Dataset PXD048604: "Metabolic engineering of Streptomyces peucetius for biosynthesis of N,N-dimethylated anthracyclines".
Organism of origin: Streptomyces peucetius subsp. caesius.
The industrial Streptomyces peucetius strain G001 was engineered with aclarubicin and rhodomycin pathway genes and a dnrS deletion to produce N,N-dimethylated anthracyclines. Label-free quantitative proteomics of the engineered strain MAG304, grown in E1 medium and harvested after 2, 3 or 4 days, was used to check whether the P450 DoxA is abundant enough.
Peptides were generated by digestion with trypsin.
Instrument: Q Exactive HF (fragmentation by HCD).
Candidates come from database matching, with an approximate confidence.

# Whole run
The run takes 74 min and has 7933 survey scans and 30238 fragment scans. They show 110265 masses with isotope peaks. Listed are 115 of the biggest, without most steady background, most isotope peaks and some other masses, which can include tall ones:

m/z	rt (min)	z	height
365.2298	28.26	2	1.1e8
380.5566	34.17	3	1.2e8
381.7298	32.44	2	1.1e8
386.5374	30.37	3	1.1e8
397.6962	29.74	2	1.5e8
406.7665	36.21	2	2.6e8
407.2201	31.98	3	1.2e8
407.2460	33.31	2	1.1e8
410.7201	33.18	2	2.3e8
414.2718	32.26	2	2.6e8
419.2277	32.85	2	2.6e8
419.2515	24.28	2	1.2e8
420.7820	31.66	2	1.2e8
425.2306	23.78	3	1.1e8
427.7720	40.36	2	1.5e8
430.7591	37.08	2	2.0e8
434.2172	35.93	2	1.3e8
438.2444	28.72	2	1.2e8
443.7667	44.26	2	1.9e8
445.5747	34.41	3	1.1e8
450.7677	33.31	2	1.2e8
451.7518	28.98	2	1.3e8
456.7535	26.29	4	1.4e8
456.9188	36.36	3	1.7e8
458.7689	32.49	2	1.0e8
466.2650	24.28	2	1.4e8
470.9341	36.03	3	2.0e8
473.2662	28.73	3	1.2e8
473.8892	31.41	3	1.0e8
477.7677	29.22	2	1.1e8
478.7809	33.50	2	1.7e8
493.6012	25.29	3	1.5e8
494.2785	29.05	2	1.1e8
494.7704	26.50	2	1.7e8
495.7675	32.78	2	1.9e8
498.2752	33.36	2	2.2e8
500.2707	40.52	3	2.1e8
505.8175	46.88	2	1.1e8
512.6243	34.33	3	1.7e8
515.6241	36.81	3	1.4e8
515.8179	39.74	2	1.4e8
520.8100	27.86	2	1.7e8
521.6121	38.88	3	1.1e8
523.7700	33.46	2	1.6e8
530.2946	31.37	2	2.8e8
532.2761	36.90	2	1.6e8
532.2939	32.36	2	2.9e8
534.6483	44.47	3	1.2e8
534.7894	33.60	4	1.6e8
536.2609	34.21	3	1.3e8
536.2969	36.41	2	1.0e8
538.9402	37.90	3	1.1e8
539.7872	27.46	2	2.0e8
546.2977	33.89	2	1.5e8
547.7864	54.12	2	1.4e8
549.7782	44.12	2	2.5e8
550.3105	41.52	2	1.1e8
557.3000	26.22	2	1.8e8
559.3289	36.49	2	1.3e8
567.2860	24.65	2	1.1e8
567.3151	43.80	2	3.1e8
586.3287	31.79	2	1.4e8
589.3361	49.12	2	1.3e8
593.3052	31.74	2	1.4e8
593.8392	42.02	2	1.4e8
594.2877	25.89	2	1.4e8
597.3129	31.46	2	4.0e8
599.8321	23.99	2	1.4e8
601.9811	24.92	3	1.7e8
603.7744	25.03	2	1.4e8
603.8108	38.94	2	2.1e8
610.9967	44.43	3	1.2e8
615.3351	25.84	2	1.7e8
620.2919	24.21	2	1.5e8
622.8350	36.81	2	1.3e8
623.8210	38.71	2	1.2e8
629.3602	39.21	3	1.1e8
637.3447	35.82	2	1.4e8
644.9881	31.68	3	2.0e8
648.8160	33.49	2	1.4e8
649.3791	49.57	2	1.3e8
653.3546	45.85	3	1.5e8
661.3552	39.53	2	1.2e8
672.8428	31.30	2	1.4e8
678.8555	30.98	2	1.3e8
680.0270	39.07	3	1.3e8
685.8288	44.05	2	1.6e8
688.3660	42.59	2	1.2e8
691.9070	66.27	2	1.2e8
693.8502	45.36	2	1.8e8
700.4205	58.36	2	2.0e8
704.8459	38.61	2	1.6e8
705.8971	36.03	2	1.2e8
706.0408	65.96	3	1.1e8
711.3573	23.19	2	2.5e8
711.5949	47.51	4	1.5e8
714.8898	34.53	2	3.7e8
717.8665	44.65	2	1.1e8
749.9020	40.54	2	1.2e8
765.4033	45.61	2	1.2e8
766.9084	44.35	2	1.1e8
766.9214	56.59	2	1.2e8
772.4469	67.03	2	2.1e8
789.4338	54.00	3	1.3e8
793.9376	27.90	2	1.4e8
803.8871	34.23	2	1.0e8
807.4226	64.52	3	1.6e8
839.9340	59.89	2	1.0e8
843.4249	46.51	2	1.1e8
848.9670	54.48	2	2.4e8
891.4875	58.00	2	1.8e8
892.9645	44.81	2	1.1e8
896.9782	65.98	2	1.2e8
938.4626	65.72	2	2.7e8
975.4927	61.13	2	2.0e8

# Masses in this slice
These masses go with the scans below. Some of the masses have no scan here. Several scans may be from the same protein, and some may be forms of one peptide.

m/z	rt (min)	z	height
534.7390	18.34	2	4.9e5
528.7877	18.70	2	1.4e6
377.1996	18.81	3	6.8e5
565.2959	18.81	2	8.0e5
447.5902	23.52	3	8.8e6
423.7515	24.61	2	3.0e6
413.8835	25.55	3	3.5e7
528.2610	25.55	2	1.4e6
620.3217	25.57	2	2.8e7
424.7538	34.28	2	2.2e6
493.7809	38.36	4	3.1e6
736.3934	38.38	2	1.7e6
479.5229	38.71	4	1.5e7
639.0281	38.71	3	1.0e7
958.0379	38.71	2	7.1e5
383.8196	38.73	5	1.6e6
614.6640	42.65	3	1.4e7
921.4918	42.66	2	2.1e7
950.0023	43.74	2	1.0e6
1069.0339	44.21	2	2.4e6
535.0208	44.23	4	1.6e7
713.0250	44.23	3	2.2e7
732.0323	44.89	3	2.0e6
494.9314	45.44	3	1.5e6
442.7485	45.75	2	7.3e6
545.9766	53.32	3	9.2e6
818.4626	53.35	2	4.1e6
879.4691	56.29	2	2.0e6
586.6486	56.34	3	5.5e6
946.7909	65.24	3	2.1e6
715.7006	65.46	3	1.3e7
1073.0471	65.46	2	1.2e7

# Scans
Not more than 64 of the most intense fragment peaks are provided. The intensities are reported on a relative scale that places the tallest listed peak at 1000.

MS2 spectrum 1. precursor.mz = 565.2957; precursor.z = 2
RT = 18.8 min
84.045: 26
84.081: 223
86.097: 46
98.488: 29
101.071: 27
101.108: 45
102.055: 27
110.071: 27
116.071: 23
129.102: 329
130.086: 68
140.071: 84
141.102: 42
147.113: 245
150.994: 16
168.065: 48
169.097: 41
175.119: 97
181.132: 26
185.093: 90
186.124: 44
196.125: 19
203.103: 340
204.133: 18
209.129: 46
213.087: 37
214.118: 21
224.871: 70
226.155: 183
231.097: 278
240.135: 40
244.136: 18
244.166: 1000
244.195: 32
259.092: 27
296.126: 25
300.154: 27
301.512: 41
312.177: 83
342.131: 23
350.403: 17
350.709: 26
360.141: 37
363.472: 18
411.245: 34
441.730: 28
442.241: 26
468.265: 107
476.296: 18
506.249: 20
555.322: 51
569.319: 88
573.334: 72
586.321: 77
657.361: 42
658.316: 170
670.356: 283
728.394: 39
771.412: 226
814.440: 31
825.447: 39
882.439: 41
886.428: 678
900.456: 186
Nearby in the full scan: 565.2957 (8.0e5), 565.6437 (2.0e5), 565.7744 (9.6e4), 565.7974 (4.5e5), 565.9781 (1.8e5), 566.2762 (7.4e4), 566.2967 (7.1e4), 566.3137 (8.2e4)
First choice: IDAVRN(deam)TDPK
Match confidence: 98%
Other possibilities: n/a
Peak identities: 244.17 (y2) | 886.43 (b8) | 129.10 (y1-H2O) | 670.36 (b6) | 147.11 (y1) | 771.41 (b7) | 84.08 (immonium K-NH3) | 226.16 (y2-H2O) | 185.09 (internal DP-CO) | 130.09 (y1-NH3) | 555.32 (b5) | 86.10 (immonium L/I) | 101.11 (immonium K) | 213.09 (internal DP) | 300.15 (b3) | 442.24 (y8-H2O^2+)

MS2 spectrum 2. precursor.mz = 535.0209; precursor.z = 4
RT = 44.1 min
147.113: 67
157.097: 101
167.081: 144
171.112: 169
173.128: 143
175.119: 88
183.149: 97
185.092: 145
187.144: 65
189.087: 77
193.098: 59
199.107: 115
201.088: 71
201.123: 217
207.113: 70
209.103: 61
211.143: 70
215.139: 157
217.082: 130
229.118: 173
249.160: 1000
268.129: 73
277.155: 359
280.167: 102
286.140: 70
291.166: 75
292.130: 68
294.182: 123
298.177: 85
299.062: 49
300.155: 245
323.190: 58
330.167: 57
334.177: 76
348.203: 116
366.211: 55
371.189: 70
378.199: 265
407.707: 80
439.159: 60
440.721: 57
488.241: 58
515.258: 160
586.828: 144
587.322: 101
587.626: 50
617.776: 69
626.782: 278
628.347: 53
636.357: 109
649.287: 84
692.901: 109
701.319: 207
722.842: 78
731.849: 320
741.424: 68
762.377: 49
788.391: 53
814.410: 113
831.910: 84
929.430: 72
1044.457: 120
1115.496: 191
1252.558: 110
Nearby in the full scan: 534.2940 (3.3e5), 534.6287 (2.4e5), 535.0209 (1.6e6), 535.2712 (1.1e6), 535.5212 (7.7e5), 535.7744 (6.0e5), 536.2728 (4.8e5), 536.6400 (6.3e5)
First choice: YLTPSLPLHADDLGEHSGSK
Match confidence: 99%
Other possibilities: n/a
Peak identities: 249.16 (a2) | 277.16 (b2) | 731.85 (y14^2+) | 626.78 (y12^2+) | 378.20 (b3) | 300.16 (internal LGE) | 201.12 (internal SL) | 701.32 (y7) | 1115.50 (y11) | 229.12 (internal DL) | 171.11 (internal LG) | 515.26 (y5) | 215.14 (internal LT) | 185.09 (internal PS) | 167.08 (internal PS-H2O) | 173.13 (internal SL-CO) | 1044.46 (y10) | 348.20 (internal PLH) | 199.11 (internal TP) | 814.41 (y8) | 1252.56 (y12) | 280.17 (internal PSL-H2O) | 157.10 (internal PS-CO) | 183.15 (internal LP-CO) | 298.18 (internal PSL) | 831.91 (y16^2+) | 407.71 (y8^2+) | 722.84 (y14-H2O^2+) | 291.17 (y3) | 268.13 (internal TPS-H2O) | 929.43 (y9) | 211.14 (internal LP) | 286.14 (internal TPS) | 617.78 (y12-H2O^2+) | 147.11 (y1) | 187.14 (internal LT-CO) | 209.10 (internal HA) | 439.16 (internal HADD) | 488.24 (y14^3+) | 440.72 (y17^4+) | 788.39 (y15^2+)

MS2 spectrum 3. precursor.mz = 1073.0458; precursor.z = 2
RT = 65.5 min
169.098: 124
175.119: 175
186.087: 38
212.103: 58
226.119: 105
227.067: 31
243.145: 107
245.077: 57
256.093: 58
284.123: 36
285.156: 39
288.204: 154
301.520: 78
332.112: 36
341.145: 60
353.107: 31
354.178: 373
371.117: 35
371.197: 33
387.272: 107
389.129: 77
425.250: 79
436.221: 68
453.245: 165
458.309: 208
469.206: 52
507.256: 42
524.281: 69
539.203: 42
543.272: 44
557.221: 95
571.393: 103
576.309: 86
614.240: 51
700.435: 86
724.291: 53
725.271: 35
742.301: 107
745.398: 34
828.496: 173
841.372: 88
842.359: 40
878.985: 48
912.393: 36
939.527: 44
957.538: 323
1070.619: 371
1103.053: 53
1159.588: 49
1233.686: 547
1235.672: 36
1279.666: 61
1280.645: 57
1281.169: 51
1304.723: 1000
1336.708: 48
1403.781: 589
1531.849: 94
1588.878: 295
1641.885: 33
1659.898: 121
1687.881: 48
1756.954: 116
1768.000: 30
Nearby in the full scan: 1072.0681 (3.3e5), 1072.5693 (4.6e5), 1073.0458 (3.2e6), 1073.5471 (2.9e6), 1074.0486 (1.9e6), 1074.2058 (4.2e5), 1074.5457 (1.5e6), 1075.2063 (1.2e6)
First choice: GSEDPAGQVAYLEQEIAVLR
Match confidence: 99%
Other possibilities: n/a
Peak identities: 1304.72 (y11) | 1403.78 (y12) | 1233.69 (y10) | 354.18 (internal PAGQ) | 1070.62 (y9) | 957.54 (y8) | 1588.88 (y14) | 458.31 (y4) | 175.12 (y1) | 828.50 (y7) | 453.25 (internal PAGQV) | 288.20 (y2) | 169.10 (internal PA) | 1659.90 (y15) | 1756.95 (y16) | 742.30 (b8) | 387.27 (y3) | 226.12 (internal PAG) | 571.39 (y5) | 557.22 (b6) | 1531.85 (y13) | 841.37 (b9) | 700.44 (y6) | 389.13 (b4) | 524.28 (internal PAGQVA) | 341.15 (internal DPAG) | 256.09 (b3-H2O) | 245.08 (internal ED) | 724.29 (b8-H2O) | 614.24 (b7) | 878.99 (y16^2+) | 939.53 (y8-H2O) | 285.16 (internal GQV) | 186.09 (internal GQ) | 284.12 (internal DPA) | 332.11 (internal SED) | 725.27 (b8-NH3) | 371.12 (b4-H2O) | 1641.89 (y15-H2O) | 227.07 (internal ED-H2O)

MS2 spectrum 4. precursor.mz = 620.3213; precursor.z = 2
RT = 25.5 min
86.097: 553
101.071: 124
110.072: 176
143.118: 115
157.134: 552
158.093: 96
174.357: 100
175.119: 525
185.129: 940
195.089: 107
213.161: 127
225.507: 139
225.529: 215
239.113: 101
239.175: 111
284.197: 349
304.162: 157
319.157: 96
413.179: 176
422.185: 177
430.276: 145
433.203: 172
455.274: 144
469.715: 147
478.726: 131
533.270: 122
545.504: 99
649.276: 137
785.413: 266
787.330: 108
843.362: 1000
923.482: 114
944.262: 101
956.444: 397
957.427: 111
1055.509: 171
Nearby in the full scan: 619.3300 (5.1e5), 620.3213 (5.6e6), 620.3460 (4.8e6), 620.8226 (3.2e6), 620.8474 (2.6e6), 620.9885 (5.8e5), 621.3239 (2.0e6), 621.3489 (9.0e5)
First choice: ALVIGHTDEER
Match confidence: 99%
Other possibilities: n/a
Peak identities: 843.36 (y7) | 185.13 (b2) | 86.10 (immonium L/I) | 157.13 (a2) | 175.12 (y1) | 956.44 (y8) | 284.20 (b3) | 422.19 (y7^2+) | 110.07 (immonium H) | 413.18 (y7-H2O^2+) | 433.20 (y3) | 1055.51 (y9) | 304.16 (y2) | 469.72 (y8-H2O^2+) | 649.28 (y5) | 478.73 (y8^2+) | 213.16 (internal LV) | 533.27 (b10^2+) | 195.09 (internal GH) | 239.11 (internal HT) | 158.09 (y1-NH3)

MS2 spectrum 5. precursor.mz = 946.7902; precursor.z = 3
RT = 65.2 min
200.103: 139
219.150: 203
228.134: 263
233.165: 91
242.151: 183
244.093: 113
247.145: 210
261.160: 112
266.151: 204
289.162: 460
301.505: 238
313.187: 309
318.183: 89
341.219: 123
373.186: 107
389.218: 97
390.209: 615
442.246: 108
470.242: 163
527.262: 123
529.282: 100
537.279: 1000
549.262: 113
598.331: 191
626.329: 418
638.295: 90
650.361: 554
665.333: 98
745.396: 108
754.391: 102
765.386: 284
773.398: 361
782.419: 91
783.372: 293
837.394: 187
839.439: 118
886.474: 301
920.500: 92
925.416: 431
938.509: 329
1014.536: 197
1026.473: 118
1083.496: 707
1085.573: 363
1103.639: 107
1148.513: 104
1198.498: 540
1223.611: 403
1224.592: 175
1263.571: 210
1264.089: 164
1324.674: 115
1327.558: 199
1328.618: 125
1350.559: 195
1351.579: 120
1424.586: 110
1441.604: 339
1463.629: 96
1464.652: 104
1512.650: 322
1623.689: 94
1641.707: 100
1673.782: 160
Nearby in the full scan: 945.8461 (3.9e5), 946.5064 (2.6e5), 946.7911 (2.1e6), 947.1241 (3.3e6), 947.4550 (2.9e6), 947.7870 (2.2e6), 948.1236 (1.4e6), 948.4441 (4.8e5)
First choice: LAQPPAGFGVFLQANEDGTC(cam)DIFTGGR
Match confidence: 99%
Other possibilities: n/a
Peak identities: 537.28 (y5) | 1083.50 (y10) | 390.21 (y4) | 650.36 (y6) | 1198.50 (y11) | 289.16 (y3) | 925.42 (y8) | 1085.57 (b11) | 1441.60 (y13) | 938.51 (b10) | 1512.65 (y14) | 313.19 (b3) | 765.39 (y7) | 247.15 (internal VF) | 1263.57 (y24^2+) | 266.15 (internal PPA) | 219.15 (internal VF-CO) | 1327.56 (y12) | 242.15 (internal LQ) | 470.24 (internal PPAGF) | 200.10 (internal AQ) | 527.26 (internal PPAGFG) | 1026.47 (y9) | 839.44 (b9) | 244.09 (internal NE) | 261.16 (internal FL) | 1424.59 (y13-NH3) | 373.19 (y4-NH3) | 389.22 (internal FLQ) | 1623.69 (y15-NH3) | 920.50 (b10-H2O) | 782.42 (b8) | 233.17 (internal FL-CO)

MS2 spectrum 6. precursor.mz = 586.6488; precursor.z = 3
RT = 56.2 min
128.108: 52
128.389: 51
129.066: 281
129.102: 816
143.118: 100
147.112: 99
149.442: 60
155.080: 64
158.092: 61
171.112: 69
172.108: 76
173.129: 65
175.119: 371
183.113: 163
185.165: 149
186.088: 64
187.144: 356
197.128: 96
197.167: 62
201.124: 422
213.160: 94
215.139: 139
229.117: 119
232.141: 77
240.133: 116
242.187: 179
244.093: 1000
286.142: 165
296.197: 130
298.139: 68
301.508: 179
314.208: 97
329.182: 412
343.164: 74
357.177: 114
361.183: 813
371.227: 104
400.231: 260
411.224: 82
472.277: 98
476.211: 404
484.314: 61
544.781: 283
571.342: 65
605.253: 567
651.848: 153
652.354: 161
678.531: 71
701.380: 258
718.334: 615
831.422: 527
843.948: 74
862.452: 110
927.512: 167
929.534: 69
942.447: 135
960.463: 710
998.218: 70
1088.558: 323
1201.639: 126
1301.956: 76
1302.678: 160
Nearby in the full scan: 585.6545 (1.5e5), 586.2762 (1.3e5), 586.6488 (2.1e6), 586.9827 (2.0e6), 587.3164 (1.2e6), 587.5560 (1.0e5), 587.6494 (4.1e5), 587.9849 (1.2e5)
First choice: AGDIVTLKEILEDGER
Match confidence: 99%
Other possibilities: n/a
Peak identities: 244.09 (b3) | 361.18 (y3) | 960.46 (y8) | 718.33 (y6) | 605.25 (y5) | 831.42 (y7) | 201.12 (internal VT) | 329.18 (a4) | 476.21 (y4) | 175.12 (y1) | 187.14 (internal TL-CO) | 1088.56 (y9) | 544.78 (y9^2+) | 129.07 (b2) | 701.38 (y12^2+) | 242.19 (internal LK) | 927.51 (b9) | 286.14 (internal GDI) | 183.11 (internal VT-H2O) | 652.35 (y11^2+ iso1) | 1302.68 (y11) | 651.85 (y11^2+) | 185.17 (internal IV-CO) | 215.14 (internal TL) | 942.45 (y8-H2O) | 296.20 (internal IVT-H2O) | 1201.64 (y10) | 229.12 (internal DI) | 357.18 (b4) | 371.23 (internal LKE) | 472.28 (internal TLKE) | 314.21 (internal IVT) | 197.13 (internal TL-H2O) | 213.16 (internal IV) | 843.95 (y15^2+) | 173.13 (internal VT-CO) | 158.09 (y1-NH3) | 484.31 (internal LKEI)

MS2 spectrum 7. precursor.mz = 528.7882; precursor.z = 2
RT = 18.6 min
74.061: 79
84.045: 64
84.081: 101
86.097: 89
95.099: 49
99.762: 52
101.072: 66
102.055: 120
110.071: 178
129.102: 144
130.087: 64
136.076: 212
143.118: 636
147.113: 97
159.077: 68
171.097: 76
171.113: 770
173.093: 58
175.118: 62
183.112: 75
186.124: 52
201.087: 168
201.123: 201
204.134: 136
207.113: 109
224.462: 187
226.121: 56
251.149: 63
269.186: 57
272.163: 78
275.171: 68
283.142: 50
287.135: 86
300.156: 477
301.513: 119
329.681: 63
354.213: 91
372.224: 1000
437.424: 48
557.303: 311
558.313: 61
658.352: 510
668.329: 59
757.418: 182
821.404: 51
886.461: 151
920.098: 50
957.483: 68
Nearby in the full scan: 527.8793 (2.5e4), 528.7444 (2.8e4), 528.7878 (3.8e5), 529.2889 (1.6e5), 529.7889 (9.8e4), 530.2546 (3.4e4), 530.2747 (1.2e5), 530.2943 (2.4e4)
First choice: VAEVTGQPAGK
Match confidence: 99%
Other possibilities: n/a
Peak identities: 372.22 (y4) | 171.11 (b2) | 143.12 (a2) | 658.35 (y7) | 300.16 (b3) | 201.12 (internal VT) | 757.42 (y8) | 201.09 (internal AE) | 886.46 (y9) | 129.10 (y1-H2O) | 204.13 (y2) | 102.06 (immonium E) | 84.08 (immonium K-NH3) | 147.11 (y1) | 354.21 (y4-H2O) | 287.14 (internal TGQ) | 74.06 (immonium T) | 272.16 (a3) | 183.11 (internal VT-H2O) | 159.08 (internal TG) | 275.17 (y3) | 101.07 (immonium Q) | 130.09 (y1-NH3) | 84.05 (immonium E-H2O) | 329.68 (y7^2+) | 668.33 (b7-NH3) | 173.09 (internal AE-CO) | 226.12 (internal QP) | 186.12 (y2-H2O) | 283.14 (internal GQP)

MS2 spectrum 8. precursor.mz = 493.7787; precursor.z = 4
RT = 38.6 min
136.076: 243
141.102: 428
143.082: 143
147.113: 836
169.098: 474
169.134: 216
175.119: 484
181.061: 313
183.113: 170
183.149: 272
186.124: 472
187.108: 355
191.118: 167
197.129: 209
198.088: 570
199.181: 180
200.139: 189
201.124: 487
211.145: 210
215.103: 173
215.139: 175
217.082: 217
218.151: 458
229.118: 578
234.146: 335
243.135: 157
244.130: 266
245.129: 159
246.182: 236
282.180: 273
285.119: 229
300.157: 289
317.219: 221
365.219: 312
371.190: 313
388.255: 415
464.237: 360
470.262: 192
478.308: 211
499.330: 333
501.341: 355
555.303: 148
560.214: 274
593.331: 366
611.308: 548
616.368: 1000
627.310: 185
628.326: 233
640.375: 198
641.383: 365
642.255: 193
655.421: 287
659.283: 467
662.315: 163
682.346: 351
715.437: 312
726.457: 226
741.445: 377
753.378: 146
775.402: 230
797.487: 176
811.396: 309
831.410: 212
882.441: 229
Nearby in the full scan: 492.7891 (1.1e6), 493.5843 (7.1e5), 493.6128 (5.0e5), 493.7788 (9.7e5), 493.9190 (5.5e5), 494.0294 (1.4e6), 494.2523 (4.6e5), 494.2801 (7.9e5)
First choice: (cam)-IKIERPDAEAAKDIFAK
Match confidence: 35%
Other possibilities: n/a
Peak identities: 147.11 (y1) | 201.12 (y2-NH3) | 218.15 (y2) | 141.10 (b2-H2O^2+) | 593.33 (y5) | 365.22 (y3) | 282.18 (b2-NH3) | 478.31 (y4) | 200.14 (y2-H2O) | 183.11 (y3^2+) | 555.30 (b9^2+)

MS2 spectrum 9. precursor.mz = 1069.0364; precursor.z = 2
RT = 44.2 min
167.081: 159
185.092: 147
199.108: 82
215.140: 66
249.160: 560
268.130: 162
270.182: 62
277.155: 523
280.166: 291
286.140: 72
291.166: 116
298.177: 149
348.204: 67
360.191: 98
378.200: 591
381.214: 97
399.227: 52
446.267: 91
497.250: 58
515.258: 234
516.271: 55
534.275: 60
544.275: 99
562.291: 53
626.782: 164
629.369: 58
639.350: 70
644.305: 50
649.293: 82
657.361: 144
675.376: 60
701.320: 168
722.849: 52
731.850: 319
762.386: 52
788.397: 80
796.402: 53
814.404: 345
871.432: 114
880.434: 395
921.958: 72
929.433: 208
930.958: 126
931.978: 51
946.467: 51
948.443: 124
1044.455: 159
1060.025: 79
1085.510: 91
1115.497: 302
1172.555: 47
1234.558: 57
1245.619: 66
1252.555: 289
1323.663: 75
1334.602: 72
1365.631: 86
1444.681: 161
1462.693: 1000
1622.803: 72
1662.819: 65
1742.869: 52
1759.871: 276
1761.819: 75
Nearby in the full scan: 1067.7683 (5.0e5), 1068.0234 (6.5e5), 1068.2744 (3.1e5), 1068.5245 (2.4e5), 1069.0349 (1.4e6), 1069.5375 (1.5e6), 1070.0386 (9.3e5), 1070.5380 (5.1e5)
Same neutral mass as scan 2, in a different charge state and at about the same time. Recurring here: scan 2's y8, y9, y10, y11, y12, y12^2+, y14^2+ and y15^2+.
First choice: YLTPSLPLHADDLGEHSGSK
Match confidence: 99%
Other possibilities: n/a
Peak identities: 1462.69 (y14) | 378.20 (b3) | 249.16 (a2) | 277.16 (b2) | 880.43 (b16^2+) | 814.40 (y8) | 731.85 (y14^2+) | 1115.50 (y11) | 280.17 (internal PSL-H2O) | 1252.56 (y12) | 1759.87 (b16) | 515.26 (y5) | 929.43 (y9) | 701.32 (y7) | 626.78 (y12^2+) | 268.13 (internal TPS-H2O) | 1444.68 (y14-H2O) | 167.08 (internal PS-H2O) | 1044.46 (y10) | 298.18 (internal PSL) | 185.09 (internal PS) | 657.36 (b6-H2O) | 930.96 (y18^2+) | 291.17 (y3) | 871.43 (b16-H2O^2+) | 544.28 (b5-H2O) | 360.19 (b3-H2O) | 1365.63 (y13) | 199.11 (internal TP) | 649.29 (internal PLHADD) | 788.40 (y15^2+) | 1060.03 (parent-H2O^2+) | 1323.66 (b12) | 1622.80 (b15) | 921.96 (y18-H2O^2+) | 286.14 (internal TPS) | 348.20 (internal PLH) | 215.14 (internal LT) | 1662.82 (y16) | 675.38 (b6) | 497.25 (y5-H2O) | 1234.56 (y12-H2O) | 562.29 (b5) | 796.40 (y8-H2O) | 722.85 (y14-H2O^2+) | 399.23 (internal LTPS) | 644.31 (y6)

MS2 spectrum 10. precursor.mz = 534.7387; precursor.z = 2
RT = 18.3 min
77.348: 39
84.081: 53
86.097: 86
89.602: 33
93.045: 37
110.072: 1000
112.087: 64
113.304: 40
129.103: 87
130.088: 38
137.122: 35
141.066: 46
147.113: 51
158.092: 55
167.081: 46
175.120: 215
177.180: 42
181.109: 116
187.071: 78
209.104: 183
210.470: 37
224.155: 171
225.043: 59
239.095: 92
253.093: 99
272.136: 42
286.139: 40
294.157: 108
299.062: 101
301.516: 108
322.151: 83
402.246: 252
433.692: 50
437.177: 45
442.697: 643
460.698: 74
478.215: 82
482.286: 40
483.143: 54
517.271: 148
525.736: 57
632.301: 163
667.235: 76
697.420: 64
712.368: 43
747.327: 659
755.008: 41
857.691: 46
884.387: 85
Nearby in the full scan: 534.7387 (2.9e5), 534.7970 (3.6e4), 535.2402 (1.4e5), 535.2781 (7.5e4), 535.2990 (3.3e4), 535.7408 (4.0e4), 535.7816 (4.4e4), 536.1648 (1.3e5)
First choice: (ac)-AAHDDDINR
Match confidence: 99%
Other possibilities: n/a
Peak identities: 110.07 (immonium H) | 747.33 (y6) | 442.70 (y7^2+) | 402.25 (y3) | 175.12 (y1) | 209.10 (internal AH) | 632.30 (y5) | 517.27 (y4) | 181.11 (internal AH-CO) | 294.16 (a3) | 253.09 (internal HD) | 86.10 (immonium L/I) | 884.39 (y7) | 322.15 (b3) | 478.22 (y8^2+) | 667.24 (b6) | 112.09 (immonium R-NH3) | 525.74 (parent-H2O^2+) | 158.09 (y1-NH3) | 433.69 (y7-H2O^2+) | 167.08 (b2-H2O) | 437.18 (b4) | 272.14 (y2-NH3)

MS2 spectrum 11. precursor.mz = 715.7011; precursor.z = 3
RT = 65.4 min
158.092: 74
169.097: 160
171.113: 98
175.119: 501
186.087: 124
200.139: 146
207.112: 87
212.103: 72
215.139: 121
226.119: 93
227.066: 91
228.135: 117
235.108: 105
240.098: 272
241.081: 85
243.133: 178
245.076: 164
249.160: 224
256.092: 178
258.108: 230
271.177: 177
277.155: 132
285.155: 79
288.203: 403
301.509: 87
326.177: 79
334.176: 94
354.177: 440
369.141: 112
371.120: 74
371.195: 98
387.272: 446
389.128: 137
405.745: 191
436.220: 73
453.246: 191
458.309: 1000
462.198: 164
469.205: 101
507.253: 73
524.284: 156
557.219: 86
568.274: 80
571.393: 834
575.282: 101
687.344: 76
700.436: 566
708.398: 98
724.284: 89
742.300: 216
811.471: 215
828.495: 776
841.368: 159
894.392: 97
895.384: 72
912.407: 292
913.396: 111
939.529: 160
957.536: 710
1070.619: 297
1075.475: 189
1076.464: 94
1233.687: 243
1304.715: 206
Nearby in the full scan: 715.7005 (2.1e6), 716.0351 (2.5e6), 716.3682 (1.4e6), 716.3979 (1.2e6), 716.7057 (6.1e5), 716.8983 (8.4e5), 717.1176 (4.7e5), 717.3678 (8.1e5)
The same neutral mass as scan 3, at another charge and at about the same time. Shared peaks include that scan's y4, y5, y6, y7, y8, y9, y10 and y11.
First choice: GSEDPAGQVAYLEQEIAVLR
Match confidence: 99%
Other possibilities: n/a
Peak identities: 458.31 (y4) | 571.39 (y5) | 828.50 (y7) | 957.54 (y8) | 700.44 (y6) | 175.12 (y1) | 387.27 (y3) | 354.18 (internal PAGQ) | 288.20 (y2) | 1070.62 (y9) | 912.41 (b10) | 240.10 (internal EQ-H2O) | 1233.69 (y10) | 258.11 (internal EQ) | 249.16 (internal YL-CO) | 742.30 (b8) | 811.47 (y7-NH3) | 1304.72 (y11) | 405.75 (y7-H2O^2+) | 453.25 (internal PAGQV) | 1075.48 (b11) | 256.09 (b3-H2O) | 243.13 (internal LE) | 271.18 (y2-NH3) | 245.08 (internal ED) | 169.10 (internal PA) | 939.53 (y8-H2O) | 841.37 (b9) | 524.28 (internal PAGQVA) | 200.14 (internal QV-CO) | 389.13 (b4) | 277.16 (internal YL) | 186.09 (internal GQ) | 215.14 (internal LE-CO) | 228.14 (internal QV) | 235.11 (internal AY) | 371.20 (internal LEQ) | 171.11 (internal VA) | 894.39 (b10-H2O) | 334.18 (internal VAY) | 226.12 (internal PAG) | 227.07 (internal ED-H2O) | 724.28 (b8-H2O) | 207.11 (internal AY-CO) | 557.22 (b6) | 285.16 (internal GQV) | 371.12 (b4-H2O) | 158.09 (y1-NH3) | 895.38 (b10-NH3)

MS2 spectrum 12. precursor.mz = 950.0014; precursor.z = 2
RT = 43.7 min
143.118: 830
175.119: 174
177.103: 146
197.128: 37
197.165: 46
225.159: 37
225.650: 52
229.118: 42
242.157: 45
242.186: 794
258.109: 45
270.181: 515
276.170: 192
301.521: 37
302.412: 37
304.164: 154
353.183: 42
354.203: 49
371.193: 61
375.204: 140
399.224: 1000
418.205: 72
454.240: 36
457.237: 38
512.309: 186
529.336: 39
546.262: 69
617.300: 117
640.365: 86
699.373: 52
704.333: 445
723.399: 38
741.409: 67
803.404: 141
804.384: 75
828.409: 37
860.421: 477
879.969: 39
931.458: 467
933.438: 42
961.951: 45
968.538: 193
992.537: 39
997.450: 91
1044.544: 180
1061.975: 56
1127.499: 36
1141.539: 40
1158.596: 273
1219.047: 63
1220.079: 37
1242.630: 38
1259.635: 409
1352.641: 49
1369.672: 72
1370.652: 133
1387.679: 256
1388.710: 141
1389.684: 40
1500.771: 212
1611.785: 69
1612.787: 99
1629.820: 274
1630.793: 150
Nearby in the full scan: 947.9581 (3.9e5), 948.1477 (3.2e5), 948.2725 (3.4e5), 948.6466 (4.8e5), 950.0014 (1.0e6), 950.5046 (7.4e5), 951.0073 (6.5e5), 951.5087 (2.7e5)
First choice: (cam)-IVELQTNLAGVSAQNER
Match confidence: 65%
Other possibilities: n/a
Peak identities: 399.22 (b3) | 143.12 (a1) | 242.19 (a2) | 270.18 (b2) | 860.42 (y8) | 931.46 (y9) | 704.33 (y6) | 1259.64 (y12) | 1629.82 (y15) | 1158.60 (y11) | 1500.77 (y14) | 968.54 (b8) | 512.31 (b4) | 1044.54 (y10) | 175.12 (y1) | 304.16 (y2) | 803.40 (y7) | 617.30 (y5) | 1612.79 (y15-NH3) | 640.37 (b5) | 1369.67 (y13-H2O) | 418.21 (y3) | 546.26 (y4) | 741.41 (b6) | 371.19 (internal ELQ) | 353.18 (internal ELQ-H2O) | 229.12 (internal VE) | 457.24 (internal LQTN) | 723.40 (b6-H2O)

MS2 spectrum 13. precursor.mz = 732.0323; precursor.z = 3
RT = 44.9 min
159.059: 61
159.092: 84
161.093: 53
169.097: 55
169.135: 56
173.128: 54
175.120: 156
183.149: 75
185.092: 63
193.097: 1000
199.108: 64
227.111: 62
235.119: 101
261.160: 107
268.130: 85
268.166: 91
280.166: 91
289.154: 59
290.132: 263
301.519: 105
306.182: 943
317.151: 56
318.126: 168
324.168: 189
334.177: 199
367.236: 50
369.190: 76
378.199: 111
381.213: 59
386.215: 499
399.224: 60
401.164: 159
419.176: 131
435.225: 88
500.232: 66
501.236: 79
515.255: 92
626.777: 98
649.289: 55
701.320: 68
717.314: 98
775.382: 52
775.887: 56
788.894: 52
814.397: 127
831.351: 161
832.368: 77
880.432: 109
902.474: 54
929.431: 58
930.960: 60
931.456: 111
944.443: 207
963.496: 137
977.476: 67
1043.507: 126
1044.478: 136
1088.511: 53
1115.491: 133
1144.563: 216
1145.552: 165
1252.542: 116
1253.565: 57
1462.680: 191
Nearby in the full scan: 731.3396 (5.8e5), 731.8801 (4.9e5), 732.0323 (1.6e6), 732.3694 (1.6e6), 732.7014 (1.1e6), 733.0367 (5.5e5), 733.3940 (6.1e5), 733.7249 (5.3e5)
Against scan 9, this peptide measures about 57.02 Da heavier. The peaks in common include scan 9's y8, y9, y10, y11, y12, y12^2+, y14 and y18^2+. Moved by the same mass: that scan's b2 to 334.18, b3 to 435.23.
First choice: (cam)-YLTPSLPLHADDLGEHSGSK
Match confidence: 65%
Other possibilities: n/a
Peak identities: 193.10 (a1) | 306.18 (a2) | 334.18 (b2) | 1462.68 (y14) | 401.16 (internal DDLG) | 1044.48 (y10) | 1115.49 (y11) | 814.40 (y8) | 1252.54 (y12) | 931.46 (y18^2+ iso1) | 378.20 (y4) | 880.43 (y17^2+) | 626.78 (y12^2+) | 515.26 (y5) | 435.23 (b3) | 701.32 (y7) | 199.11 (internal TP) | 185.09 (internal PS) | 930.96 (y18^2+) | 399.22 (internal LTPS) | 929.43 (y9) | 775.89 (b14^2+) | 649.29 (internal PLHADD)

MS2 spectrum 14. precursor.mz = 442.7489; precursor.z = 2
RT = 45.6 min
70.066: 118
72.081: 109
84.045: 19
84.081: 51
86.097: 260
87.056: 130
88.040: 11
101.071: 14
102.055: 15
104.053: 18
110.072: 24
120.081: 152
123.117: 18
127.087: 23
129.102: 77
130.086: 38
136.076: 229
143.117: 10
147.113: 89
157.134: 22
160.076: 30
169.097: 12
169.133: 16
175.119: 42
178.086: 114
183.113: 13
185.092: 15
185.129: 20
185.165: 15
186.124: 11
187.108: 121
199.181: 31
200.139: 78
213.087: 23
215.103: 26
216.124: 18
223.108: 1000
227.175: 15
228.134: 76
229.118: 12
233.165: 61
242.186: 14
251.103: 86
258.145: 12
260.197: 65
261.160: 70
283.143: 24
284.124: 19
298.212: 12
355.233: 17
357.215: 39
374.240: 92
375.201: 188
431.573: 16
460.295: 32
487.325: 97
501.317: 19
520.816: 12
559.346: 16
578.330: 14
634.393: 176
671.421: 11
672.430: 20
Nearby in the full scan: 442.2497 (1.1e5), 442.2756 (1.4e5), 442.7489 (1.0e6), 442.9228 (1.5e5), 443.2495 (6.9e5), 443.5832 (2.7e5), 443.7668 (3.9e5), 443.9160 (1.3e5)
First choice: SYFLNIK
Match confidence: 99%
Other possibilities: n/a
Peak identities: 223.11 (a2) | 86.10 (immonium L/I) | 136.08 (immonium Y) | 375.20 (internal FLN) | 634.39 (y5) | 120.08 (immonium F) | 87.06 (immonium N) | 487.33 (y4) | 374.24 (y3) | 147.11 (y1) | 251.10 (b2) | 200.14 (internal LN-CO) | 129.10 (y1-H2O) | 228.13 (internal LN) | 261.16 (internal FL) | 260.20 (y2) | 233.17 (internal FL-CO) | 84.08 (immonium K-NH3) | 357.22 (y3-NH3) | 130.09 (y1-NH3) | 242.19 (y2-H2O)

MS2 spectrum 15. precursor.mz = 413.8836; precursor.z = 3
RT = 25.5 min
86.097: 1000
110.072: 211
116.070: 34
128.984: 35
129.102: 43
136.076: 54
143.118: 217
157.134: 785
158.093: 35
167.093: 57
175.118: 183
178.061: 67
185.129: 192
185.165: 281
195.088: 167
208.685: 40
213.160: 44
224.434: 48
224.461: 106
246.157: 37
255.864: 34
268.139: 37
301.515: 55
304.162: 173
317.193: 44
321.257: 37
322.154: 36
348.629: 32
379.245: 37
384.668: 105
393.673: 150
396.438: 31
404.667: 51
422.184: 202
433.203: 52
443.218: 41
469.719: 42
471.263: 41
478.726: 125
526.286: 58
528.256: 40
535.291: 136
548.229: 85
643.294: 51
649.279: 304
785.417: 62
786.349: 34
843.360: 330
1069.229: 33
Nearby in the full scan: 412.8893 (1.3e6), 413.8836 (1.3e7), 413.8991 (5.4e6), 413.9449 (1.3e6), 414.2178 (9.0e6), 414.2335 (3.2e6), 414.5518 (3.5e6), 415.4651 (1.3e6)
The same neutral mass as scan 4, in a different charge state and at about the same time. The peaks in common include that scan's b2, y1, y2, y3, y5, y7, y7^2+ and y8^2+.
First choice: ALVIGHTDEER
Match confidence: 99%
Other possibilities: n/a
Peak identities: 86.10 (immonium L/I) | 157.13 (a2) | 843.36 (y7) | 649.28 (y5) | 185.17 (internal LV-CO) | 110.07 (immonium H) | 422.18 (y7^2+) | 185.13 (b2) | 175.12 (y1) | 304.16 (y2) | 195.09 (internal GH) | 393.67 (y6^2+) | 478.73 (y8^2+) | 384.67 (y6-H2O^2+) | 548.23 (y4) | 167.09 (internal GH-CO) | 433.20 (y3) | 213.16 (internal LV) | 469.72 (y8-H2O^2+) | 528.26 (y9^2+) | 158.09 (y1-NH3)

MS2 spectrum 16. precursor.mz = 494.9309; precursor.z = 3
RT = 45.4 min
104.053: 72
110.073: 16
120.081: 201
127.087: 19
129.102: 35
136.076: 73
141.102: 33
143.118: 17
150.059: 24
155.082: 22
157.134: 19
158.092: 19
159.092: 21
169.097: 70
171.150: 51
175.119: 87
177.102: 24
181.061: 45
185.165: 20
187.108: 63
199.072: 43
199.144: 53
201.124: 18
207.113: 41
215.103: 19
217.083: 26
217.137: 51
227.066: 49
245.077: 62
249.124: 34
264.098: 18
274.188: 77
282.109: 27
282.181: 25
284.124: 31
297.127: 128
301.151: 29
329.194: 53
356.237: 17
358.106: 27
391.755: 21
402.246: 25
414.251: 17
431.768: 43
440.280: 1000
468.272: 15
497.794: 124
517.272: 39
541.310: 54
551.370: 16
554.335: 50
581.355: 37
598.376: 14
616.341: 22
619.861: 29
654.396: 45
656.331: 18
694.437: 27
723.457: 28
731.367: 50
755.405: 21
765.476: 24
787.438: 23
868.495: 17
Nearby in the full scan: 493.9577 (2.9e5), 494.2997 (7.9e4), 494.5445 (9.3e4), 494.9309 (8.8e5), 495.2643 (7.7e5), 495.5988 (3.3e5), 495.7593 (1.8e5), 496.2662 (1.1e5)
First choice: EDMIDPAILRPGR
Match confidence: 99%
Other possibilities: n/a
Peak identities: 440.28 (y8^2+) | 497.79 (y9^2+) | 175.12 (y1) | 104.05 (immonium M) | 169.10 (internal PA) | 245.08 (b2) | 329.19 (y3) | 554.34 (y10^2+) | 227.07 (b2-H2O) | 431.77 (y8-NH3^2+) | 581.36 (y5-NH3) | 141.10 (internal PA-CO) | 284.12 (internal DPA) | 619.86 (y11^2+) | 358.11 (b3-H2O) | 694.44 (y6-NH3) | 217.08 (a2) | 282.18 (internal PAI) | 765.48 (y7-NH3) | 155.08 (internal PG) | 391.76 (y7^2+) | 158.09 (y1-NH3) | 127.09 (internal PG-CO) | 356.24 (y6^2+) | 551.37 (internal PAILR) | 468.27 (y4-NH3) | 598.38 (y5)

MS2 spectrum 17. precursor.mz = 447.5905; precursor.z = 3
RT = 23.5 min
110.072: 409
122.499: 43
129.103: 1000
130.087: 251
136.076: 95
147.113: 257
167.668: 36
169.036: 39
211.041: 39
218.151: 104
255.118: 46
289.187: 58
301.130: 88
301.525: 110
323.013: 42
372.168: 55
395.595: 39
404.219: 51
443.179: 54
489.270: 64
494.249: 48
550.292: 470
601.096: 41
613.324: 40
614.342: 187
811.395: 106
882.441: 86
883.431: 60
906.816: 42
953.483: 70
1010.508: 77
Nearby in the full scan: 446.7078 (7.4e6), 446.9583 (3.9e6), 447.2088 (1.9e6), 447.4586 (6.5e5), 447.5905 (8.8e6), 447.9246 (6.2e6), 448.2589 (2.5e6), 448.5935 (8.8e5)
First choice: IKIERPDAEAAK
Match confidence: 99%
Other possibilities: n/a
Peak identities: 129.10 (y1-H2O) | 550.29 (y10^2+) | 147.11 (y1) | 130.09 (y1-NH3) | 614.34 (y11^2+) | 218.15 (y2) | 489.27 (y5) | 289.19 (y3)

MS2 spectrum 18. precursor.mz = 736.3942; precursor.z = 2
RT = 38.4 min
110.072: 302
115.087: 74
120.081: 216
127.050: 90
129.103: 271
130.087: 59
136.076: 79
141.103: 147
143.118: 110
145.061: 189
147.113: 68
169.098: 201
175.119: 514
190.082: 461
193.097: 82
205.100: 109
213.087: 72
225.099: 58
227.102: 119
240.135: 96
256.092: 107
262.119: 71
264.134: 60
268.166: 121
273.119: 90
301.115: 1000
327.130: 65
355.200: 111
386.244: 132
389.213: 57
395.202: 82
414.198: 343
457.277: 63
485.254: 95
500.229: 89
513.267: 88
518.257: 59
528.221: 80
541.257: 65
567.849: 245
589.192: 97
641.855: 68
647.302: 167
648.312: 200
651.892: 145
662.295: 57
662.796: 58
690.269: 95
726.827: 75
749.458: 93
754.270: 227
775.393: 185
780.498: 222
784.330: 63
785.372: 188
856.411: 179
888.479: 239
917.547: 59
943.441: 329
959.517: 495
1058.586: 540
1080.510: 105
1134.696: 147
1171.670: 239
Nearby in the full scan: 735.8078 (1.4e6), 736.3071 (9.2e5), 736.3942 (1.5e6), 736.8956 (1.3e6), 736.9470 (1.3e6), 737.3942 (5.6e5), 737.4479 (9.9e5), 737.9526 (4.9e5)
First choice: (cam)-DQIVALKEEVDR
Match confidence: 60%
Other possibilities: D(cam)QIVALKEEVDR [10%]
The site of the modification is ambiguous.
Peak identities (first sequence): 301.12 (b2) | 1058.59 (y9) | 175.12 (y1) | 959.52 (y8) | 414.20 (b3) | 888.48 (y7) | 1171.67 (y10) | 145.06 (a1) | 775.39 (y6) | 647.30 (y5) | 273.12 (a2) | 513.27 (b4) | 641.86 (y11-NH3^2+) | 518.26 (y4) | 389.21 (y3)

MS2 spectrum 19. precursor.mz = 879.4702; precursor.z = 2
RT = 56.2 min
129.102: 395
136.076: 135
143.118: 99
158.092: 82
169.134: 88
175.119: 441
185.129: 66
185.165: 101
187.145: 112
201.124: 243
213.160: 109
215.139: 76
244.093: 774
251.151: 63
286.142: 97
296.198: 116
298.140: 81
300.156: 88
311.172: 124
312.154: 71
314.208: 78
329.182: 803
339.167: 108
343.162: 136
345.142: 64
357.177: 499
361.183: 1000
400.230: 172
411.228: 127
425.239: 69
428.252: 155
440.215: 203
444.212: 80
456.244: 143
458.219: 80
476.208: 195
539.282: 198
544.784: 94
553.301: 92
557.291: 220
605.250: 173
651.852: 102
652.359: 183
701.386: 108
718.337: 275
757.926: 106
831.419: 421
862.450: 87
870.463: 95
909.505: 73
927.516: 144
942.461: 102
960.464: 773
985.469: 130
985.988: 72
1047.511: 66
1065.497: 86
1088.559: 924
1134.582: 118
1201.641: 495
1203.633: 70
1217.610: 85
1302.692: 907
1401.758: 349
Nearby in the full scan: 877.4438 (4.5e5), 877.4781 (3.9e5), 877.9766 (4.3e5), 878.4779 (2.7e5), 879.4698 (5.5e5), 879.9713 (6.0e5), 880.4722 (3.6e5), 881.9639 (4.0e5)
Same neutral mass as scan 6, in a different charge state and at about the same time. The peaks in common include that scan's y7, y8, y9, y9^2+, y10, y11, y11^2+ and y12^2+.
First choice: AGDIVTLKEILEDGER
Match confidence: 99%
Other possibilities: n/a
Peak identities: 361.18 (y3) | 1088.56 (y9) | 1302.69 (y11) | 329.18 (a4) | 244.09 (b3) | 960.46 (y8) | 357.18 (b4) | 1201.64 (y10) | 175.12 (y1) | 831.42 (y7) | 1401.76 (y12) | 718.34 (y6) | 201.12 (internal VT) | 557.29 (b6) | 539.28 (b6-H2O) | 476.21 (y4) | 605.25 (y5) | 428.25 (a5) | 927.52 (b9) | 456.24 (b5) | 296.20 (internal IVT-H2O) | 187.15 (internal TL-CO) | 213.16 (internal IV) | 339.17 (b4-H2O) | 701.39 (y12^2+) | 757.93 (y13^2+) | 651.85 (y11^2+) | 942.46 (y8-H2O) | 185.17 (internal IV-CO) | 286.14 (internal GDI) | 870.46 (parent-H2O^2+) | 544.78 (y9^2+) | 158.09 (y1-NH3) | 314.21 (internal IVT) | 215.14 (internal TL) | 909.51 (b9-H2O)

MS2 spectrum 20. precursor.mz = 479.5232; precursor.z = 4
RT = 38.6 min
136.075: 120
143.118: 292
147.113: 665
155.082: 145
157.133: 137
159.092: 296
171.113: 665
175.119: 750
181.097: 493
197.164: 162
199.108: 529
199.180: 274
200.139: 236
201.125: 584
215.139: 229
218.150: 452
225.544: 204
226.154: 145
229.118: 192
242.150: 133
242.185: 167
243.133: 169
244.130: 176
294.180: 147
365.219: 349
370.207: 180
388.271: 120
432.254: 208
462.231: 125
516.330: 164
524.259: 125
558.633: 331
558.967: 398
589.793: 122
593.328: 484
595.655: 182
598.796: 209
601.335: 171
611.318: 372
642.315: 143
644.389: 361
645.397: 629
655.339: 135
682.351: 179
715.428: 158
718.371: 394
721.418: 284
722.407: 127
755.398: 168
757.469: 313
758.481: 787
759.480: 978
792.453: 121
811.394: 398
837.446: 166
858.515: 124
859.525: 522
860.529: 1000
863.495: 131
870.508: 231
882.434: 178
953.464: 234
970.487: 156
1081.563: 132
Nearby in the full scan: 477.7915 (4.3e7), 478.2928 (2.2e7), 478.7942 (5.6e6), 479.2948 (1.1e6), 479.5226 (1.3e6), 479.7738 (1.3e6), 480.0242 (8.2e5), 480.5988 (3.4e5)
Compared with scan 17, the neutral mass is about 574.31 Da heavier. Recurring here: scan 17's y1 and y2. Shifted by that mass, divided by the ion's charge: that scan's y3 to 863.50 (y8 here), y10^2+ to 837.45 (y15^2+ here).
First choice: IKIERPDAEAAKDIFAK
Match confidence: 99%
Other possibilities: n/a
Peak identities: 147.11 (y1) | 201.13 (y2-NH3) | 593.33 (y5) | 218.15 (y2) | 558.97 (y15^3+ iso1) | 365.22 (y3) | 558.63 (y15^3+) | 721.42 (y6) | 200.14 (y2-H2O) | 432.25 (y8^2+) | 601.34 (y16^3+) | 242.19 (b2) | 837.45 (y15^2+) | 863.50 (y8) | 792.45 (y7)

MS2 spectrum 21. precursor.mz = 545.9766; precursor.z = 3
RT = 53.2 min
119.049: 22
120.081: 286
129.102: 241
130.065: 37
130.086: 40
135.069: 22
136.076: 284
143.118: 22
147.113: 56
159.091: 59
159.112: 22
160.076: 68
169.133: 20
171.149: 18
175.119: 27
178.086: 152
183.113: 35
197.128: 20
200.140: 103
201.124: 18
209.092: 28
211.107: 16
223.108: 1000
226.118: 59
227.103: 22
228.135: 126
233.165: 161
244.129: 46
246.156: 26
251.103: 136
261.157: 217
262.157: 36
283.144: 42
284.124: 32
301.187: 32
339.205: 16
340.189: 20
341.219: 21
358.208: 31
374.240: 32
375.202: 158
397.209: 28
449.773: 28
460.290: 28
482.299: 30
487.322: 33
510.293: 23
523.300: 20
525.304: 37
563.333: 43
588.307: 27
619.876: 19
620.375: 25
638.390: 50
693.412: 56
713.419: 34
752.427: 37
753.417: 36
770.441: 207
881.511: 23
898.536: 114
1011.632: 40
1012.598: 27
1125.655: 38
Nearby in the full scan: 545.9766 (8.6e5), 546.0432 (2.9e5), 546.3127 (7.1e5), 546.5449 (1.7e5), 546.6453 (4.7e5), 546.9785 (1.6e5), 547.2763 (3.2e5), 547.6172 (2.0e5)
Relative to scan 14, the neutral mass is about 751.42 Da heavier. Recurring here: that scan's b2 and y1. Shifted by that mass: that scan's y3 to 1125.66 (y10 here).
First choice: SYFLNIKGPELLNK
Match confidence: 99%
Other possibilities: n/a
Peak identities: 223.11 (a2) | 120.08 (immonium F) | 136.08 (immonium Y) | 129.10 (y1-H2O) | 261.16 (y2) | 770.44 (y7) | 375.20 (internal FLN) | 251.10 (b2) | 228.14 (internal LN) | 898.54 (y8) | 200.14 (internal LN-CO) | 693.41 (y12^2+) | 147.11 (y1) | 244.13 (y2-NH3) | 563.33 (y10^2+) | 130.09 (y1-NH3) | 1125.66 (y10) | 752.43 (y7-H2O) | 753.42 (y7-NH3) | 713.42 (y6) | 487.32 (y4) | 374.24 (y3) | 284.12 (internal GPE) | 397.21 (internal GPEL) | 449.77 (y8^2+) | 209.09 (internal PE-H2O) | 620.38 (y11^2+ iso1) | 881.51 (y8-NH3) | 227.10 (internal PE) | 341.22 (internal LNI) | 340.19 (internal PEL) | 619.88 (y11^2+)

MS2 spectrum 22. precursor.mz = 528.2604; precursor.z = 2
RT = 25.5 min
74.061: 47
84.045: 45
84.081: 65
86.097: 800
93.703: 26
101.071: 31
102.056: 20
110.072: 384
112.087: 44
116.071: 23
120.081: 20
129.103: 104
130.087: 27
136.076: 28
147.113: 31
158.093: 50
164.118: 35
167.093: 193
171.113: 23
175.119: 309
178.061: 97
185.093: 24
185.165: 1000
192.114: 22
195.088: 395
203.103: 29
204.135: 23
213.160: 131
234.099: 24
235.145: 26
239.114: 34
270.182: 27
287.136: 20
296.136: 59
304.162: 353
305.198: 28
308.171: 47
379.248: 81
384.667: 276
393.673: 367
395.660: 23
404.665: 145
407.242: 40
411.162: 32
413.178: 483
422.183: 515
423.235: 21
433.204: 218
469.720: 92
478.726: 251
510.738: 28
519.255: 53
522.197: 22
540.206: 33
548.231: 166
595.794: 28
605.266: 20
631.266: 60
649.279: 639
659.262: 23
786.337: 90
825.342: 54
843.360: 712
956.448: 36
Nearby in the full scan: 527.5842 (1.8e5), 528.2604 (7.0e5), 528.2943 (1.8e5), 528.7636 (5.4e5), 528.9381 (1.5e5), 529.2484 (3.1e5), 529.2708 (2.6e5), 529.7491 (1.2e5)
Compared with scan 4, the neutral mass is about 184.12 Da lighter. The two peak together, so the shorter may have broken off the longer in the ion source. Recurring here: that scan's y1, y2, y3, y5, y7, y7^2+, y8 and y8^2+.
First choice: VIGHTDEER
Match confidence: 99%
Other possibilities: n/a
Peak identities: 185.17 (a2) | 86.10 (immonium L/I) | 843.36 (y7) | 649.28 (y5) | 422.18 (y7^2+) | 413.18 (y7-H2O^2+) | 195.09 (internal GH) | 110.07 (immonium H) | 393.67 (y6^2+) | 304.16 (y2) | 175.12 (y1) | 384.67 (y6-H2O^2+) | 478.73 (y8^2+) | 433.20 (y3) | 167.09 (internal GH-CO) | 548.23 (y4) | 213.16 (b2) | 469.72 (y8-H2O^2+) | 786.34 (y6) | 379.25 (a4) | 631.27 (y5-H2O) | 296.14 (internal GHT) | 825.34 (y7-H2O) | 519.26 (parent-H2O^2+) | 158.09 (y1-NH3) | 308.17 (internal IGH) | 74.06 (immonium T) | 84.05 (immonium E-H2O) | 112.09 (immonium R-NH3) | 407.24 (b4) | 956.45 (y8) | 239.11 (internal HT) | 411.16 (internal GHTD) | 270.18 (b3) | 171.11 (internal IG) | 102.06 (immonium E) | 287.14 (y2-NH3)

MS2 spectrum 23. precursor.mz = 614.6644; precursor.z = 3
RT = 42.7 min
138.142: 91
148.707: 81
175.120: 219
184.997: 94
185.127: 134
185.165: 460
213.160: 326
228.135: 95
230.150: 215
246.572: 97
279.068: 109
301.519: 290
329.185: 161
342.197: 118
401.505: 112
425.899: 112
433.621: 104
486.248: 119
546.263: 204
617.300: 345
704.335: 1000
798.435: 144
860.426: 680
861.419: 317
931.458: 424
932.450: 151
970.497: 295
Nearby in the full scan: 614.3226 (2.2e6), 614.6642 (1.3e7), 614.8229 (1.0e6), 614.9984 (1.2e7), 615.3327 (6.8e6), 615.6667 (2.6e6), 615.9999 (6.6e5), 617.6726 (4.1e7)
First choice: IVELQTNLAGVSAQNER
Match confidence: 99%
Other possibilities: n/a
Peak identities: 704.34 (y6) | 860.43 (y8) | 185.17 (a2) | 931.46 (y9) | 617.30 (y5) | 213.16 (b2) | 175.12 (y1) | 546.26 (y4) | 329.19 (internal TNL) | 798.44 (b7) | 185.13 (internal LA) | 228.14 (internal NL)

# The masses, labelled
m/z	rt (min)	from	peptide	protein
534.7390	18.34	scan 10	(ac)-AAHDDDINR	arc
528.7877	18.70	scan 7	VAEVTGQPAGK	arc
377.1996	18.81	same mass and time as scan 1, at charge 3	IDAVRN(deam)TDPK	-
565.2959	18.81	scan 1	IDAVRN(deam)TDPK	-
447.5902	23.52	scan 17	IKIERPDAEAAK	arc
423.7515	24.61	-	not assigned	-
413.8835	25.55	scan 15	ALVIGHTDEER	arc
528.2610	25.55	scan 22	VIGHTDEER	arc
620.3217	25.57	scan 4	ALVIGHTDEER	arc
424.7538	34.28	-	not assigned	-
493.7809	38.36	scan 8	(cam)-IKIERPDAEAAKDIFAK (only a guess)	arc, if the peptide is right
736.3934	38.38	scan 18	(cam)-DQIVALKEEVDR (uncertain)	arc, if the peptide is right
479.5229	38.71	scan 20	IKIERPDAEAAKDIFAK	arc
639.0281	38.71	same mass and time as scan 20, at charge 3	IKIERPDAEAAKDIFAK	arc
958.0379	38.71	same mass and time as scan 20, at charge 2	IKIERPDAEAAKDIFAK	arc
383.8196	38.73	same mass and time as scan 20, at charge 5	IKIERPDAEAAKDIFAK	arc
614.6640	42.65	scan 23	IVELQTNLAGVSAQNER	arc
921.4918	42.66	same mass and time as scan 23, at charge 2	IVELQTNLAGVSAQNER	arc
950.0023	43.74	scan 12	(cam)-IVELQTNLAGVSAQNER (uncertain)	arc, if the peptide is right
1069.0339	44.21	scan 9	YLTPSLPLHADDLGEHSGSK	arc
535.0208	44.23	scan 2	YLTPSLPLHADDLGEHSGSK	arc
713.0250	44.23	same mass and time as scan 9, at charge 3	YLTPSLPLHADDLGEHSGSK	arc
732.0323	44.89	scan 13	(cam)-YLTPSLPLHADDLGEHSGSK (uncertain)	arc, if the peptide is right
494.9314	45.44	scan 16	EDMIDPAILRPGR	arc
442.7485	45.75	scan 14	SYFLNIK	arc
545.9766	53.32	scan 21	SYFLNIKGPELLNK	arc
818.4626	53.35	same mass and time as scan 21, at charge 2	SYFLNIKGPELLNK	arc
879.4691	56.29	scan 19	AGDIVTLKEILEDGER	arc
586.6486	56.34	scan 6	AGDIVTLKEILEDGER	arc
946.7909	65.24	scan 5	LAQPPAGFGVFLQANEDGTC(cam)DIFTGGR	arc
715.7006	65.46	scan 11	GSEDPAGQVAYLEQEIAVLR	arc
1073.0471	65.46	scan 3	GSEDPAGQVAYLEQEIAVLR	arc

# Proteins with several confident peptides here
- Scans 2, 3, 4, 5, 6, 7, 9, 10, 11, 14, 15, 16, 17, 19, 20, 21, 22 and 23: 14 peptides of AAA ATPase forming ring-shaped complexes (arc, A0ABY6I318). These scans cover residues 2-10, 17-36, 53-69, 91-117, 155-181, 294-318, 396-408 and 413-449 of its 588 residues. Scans 8, 12, 13 and 18 may belong here too.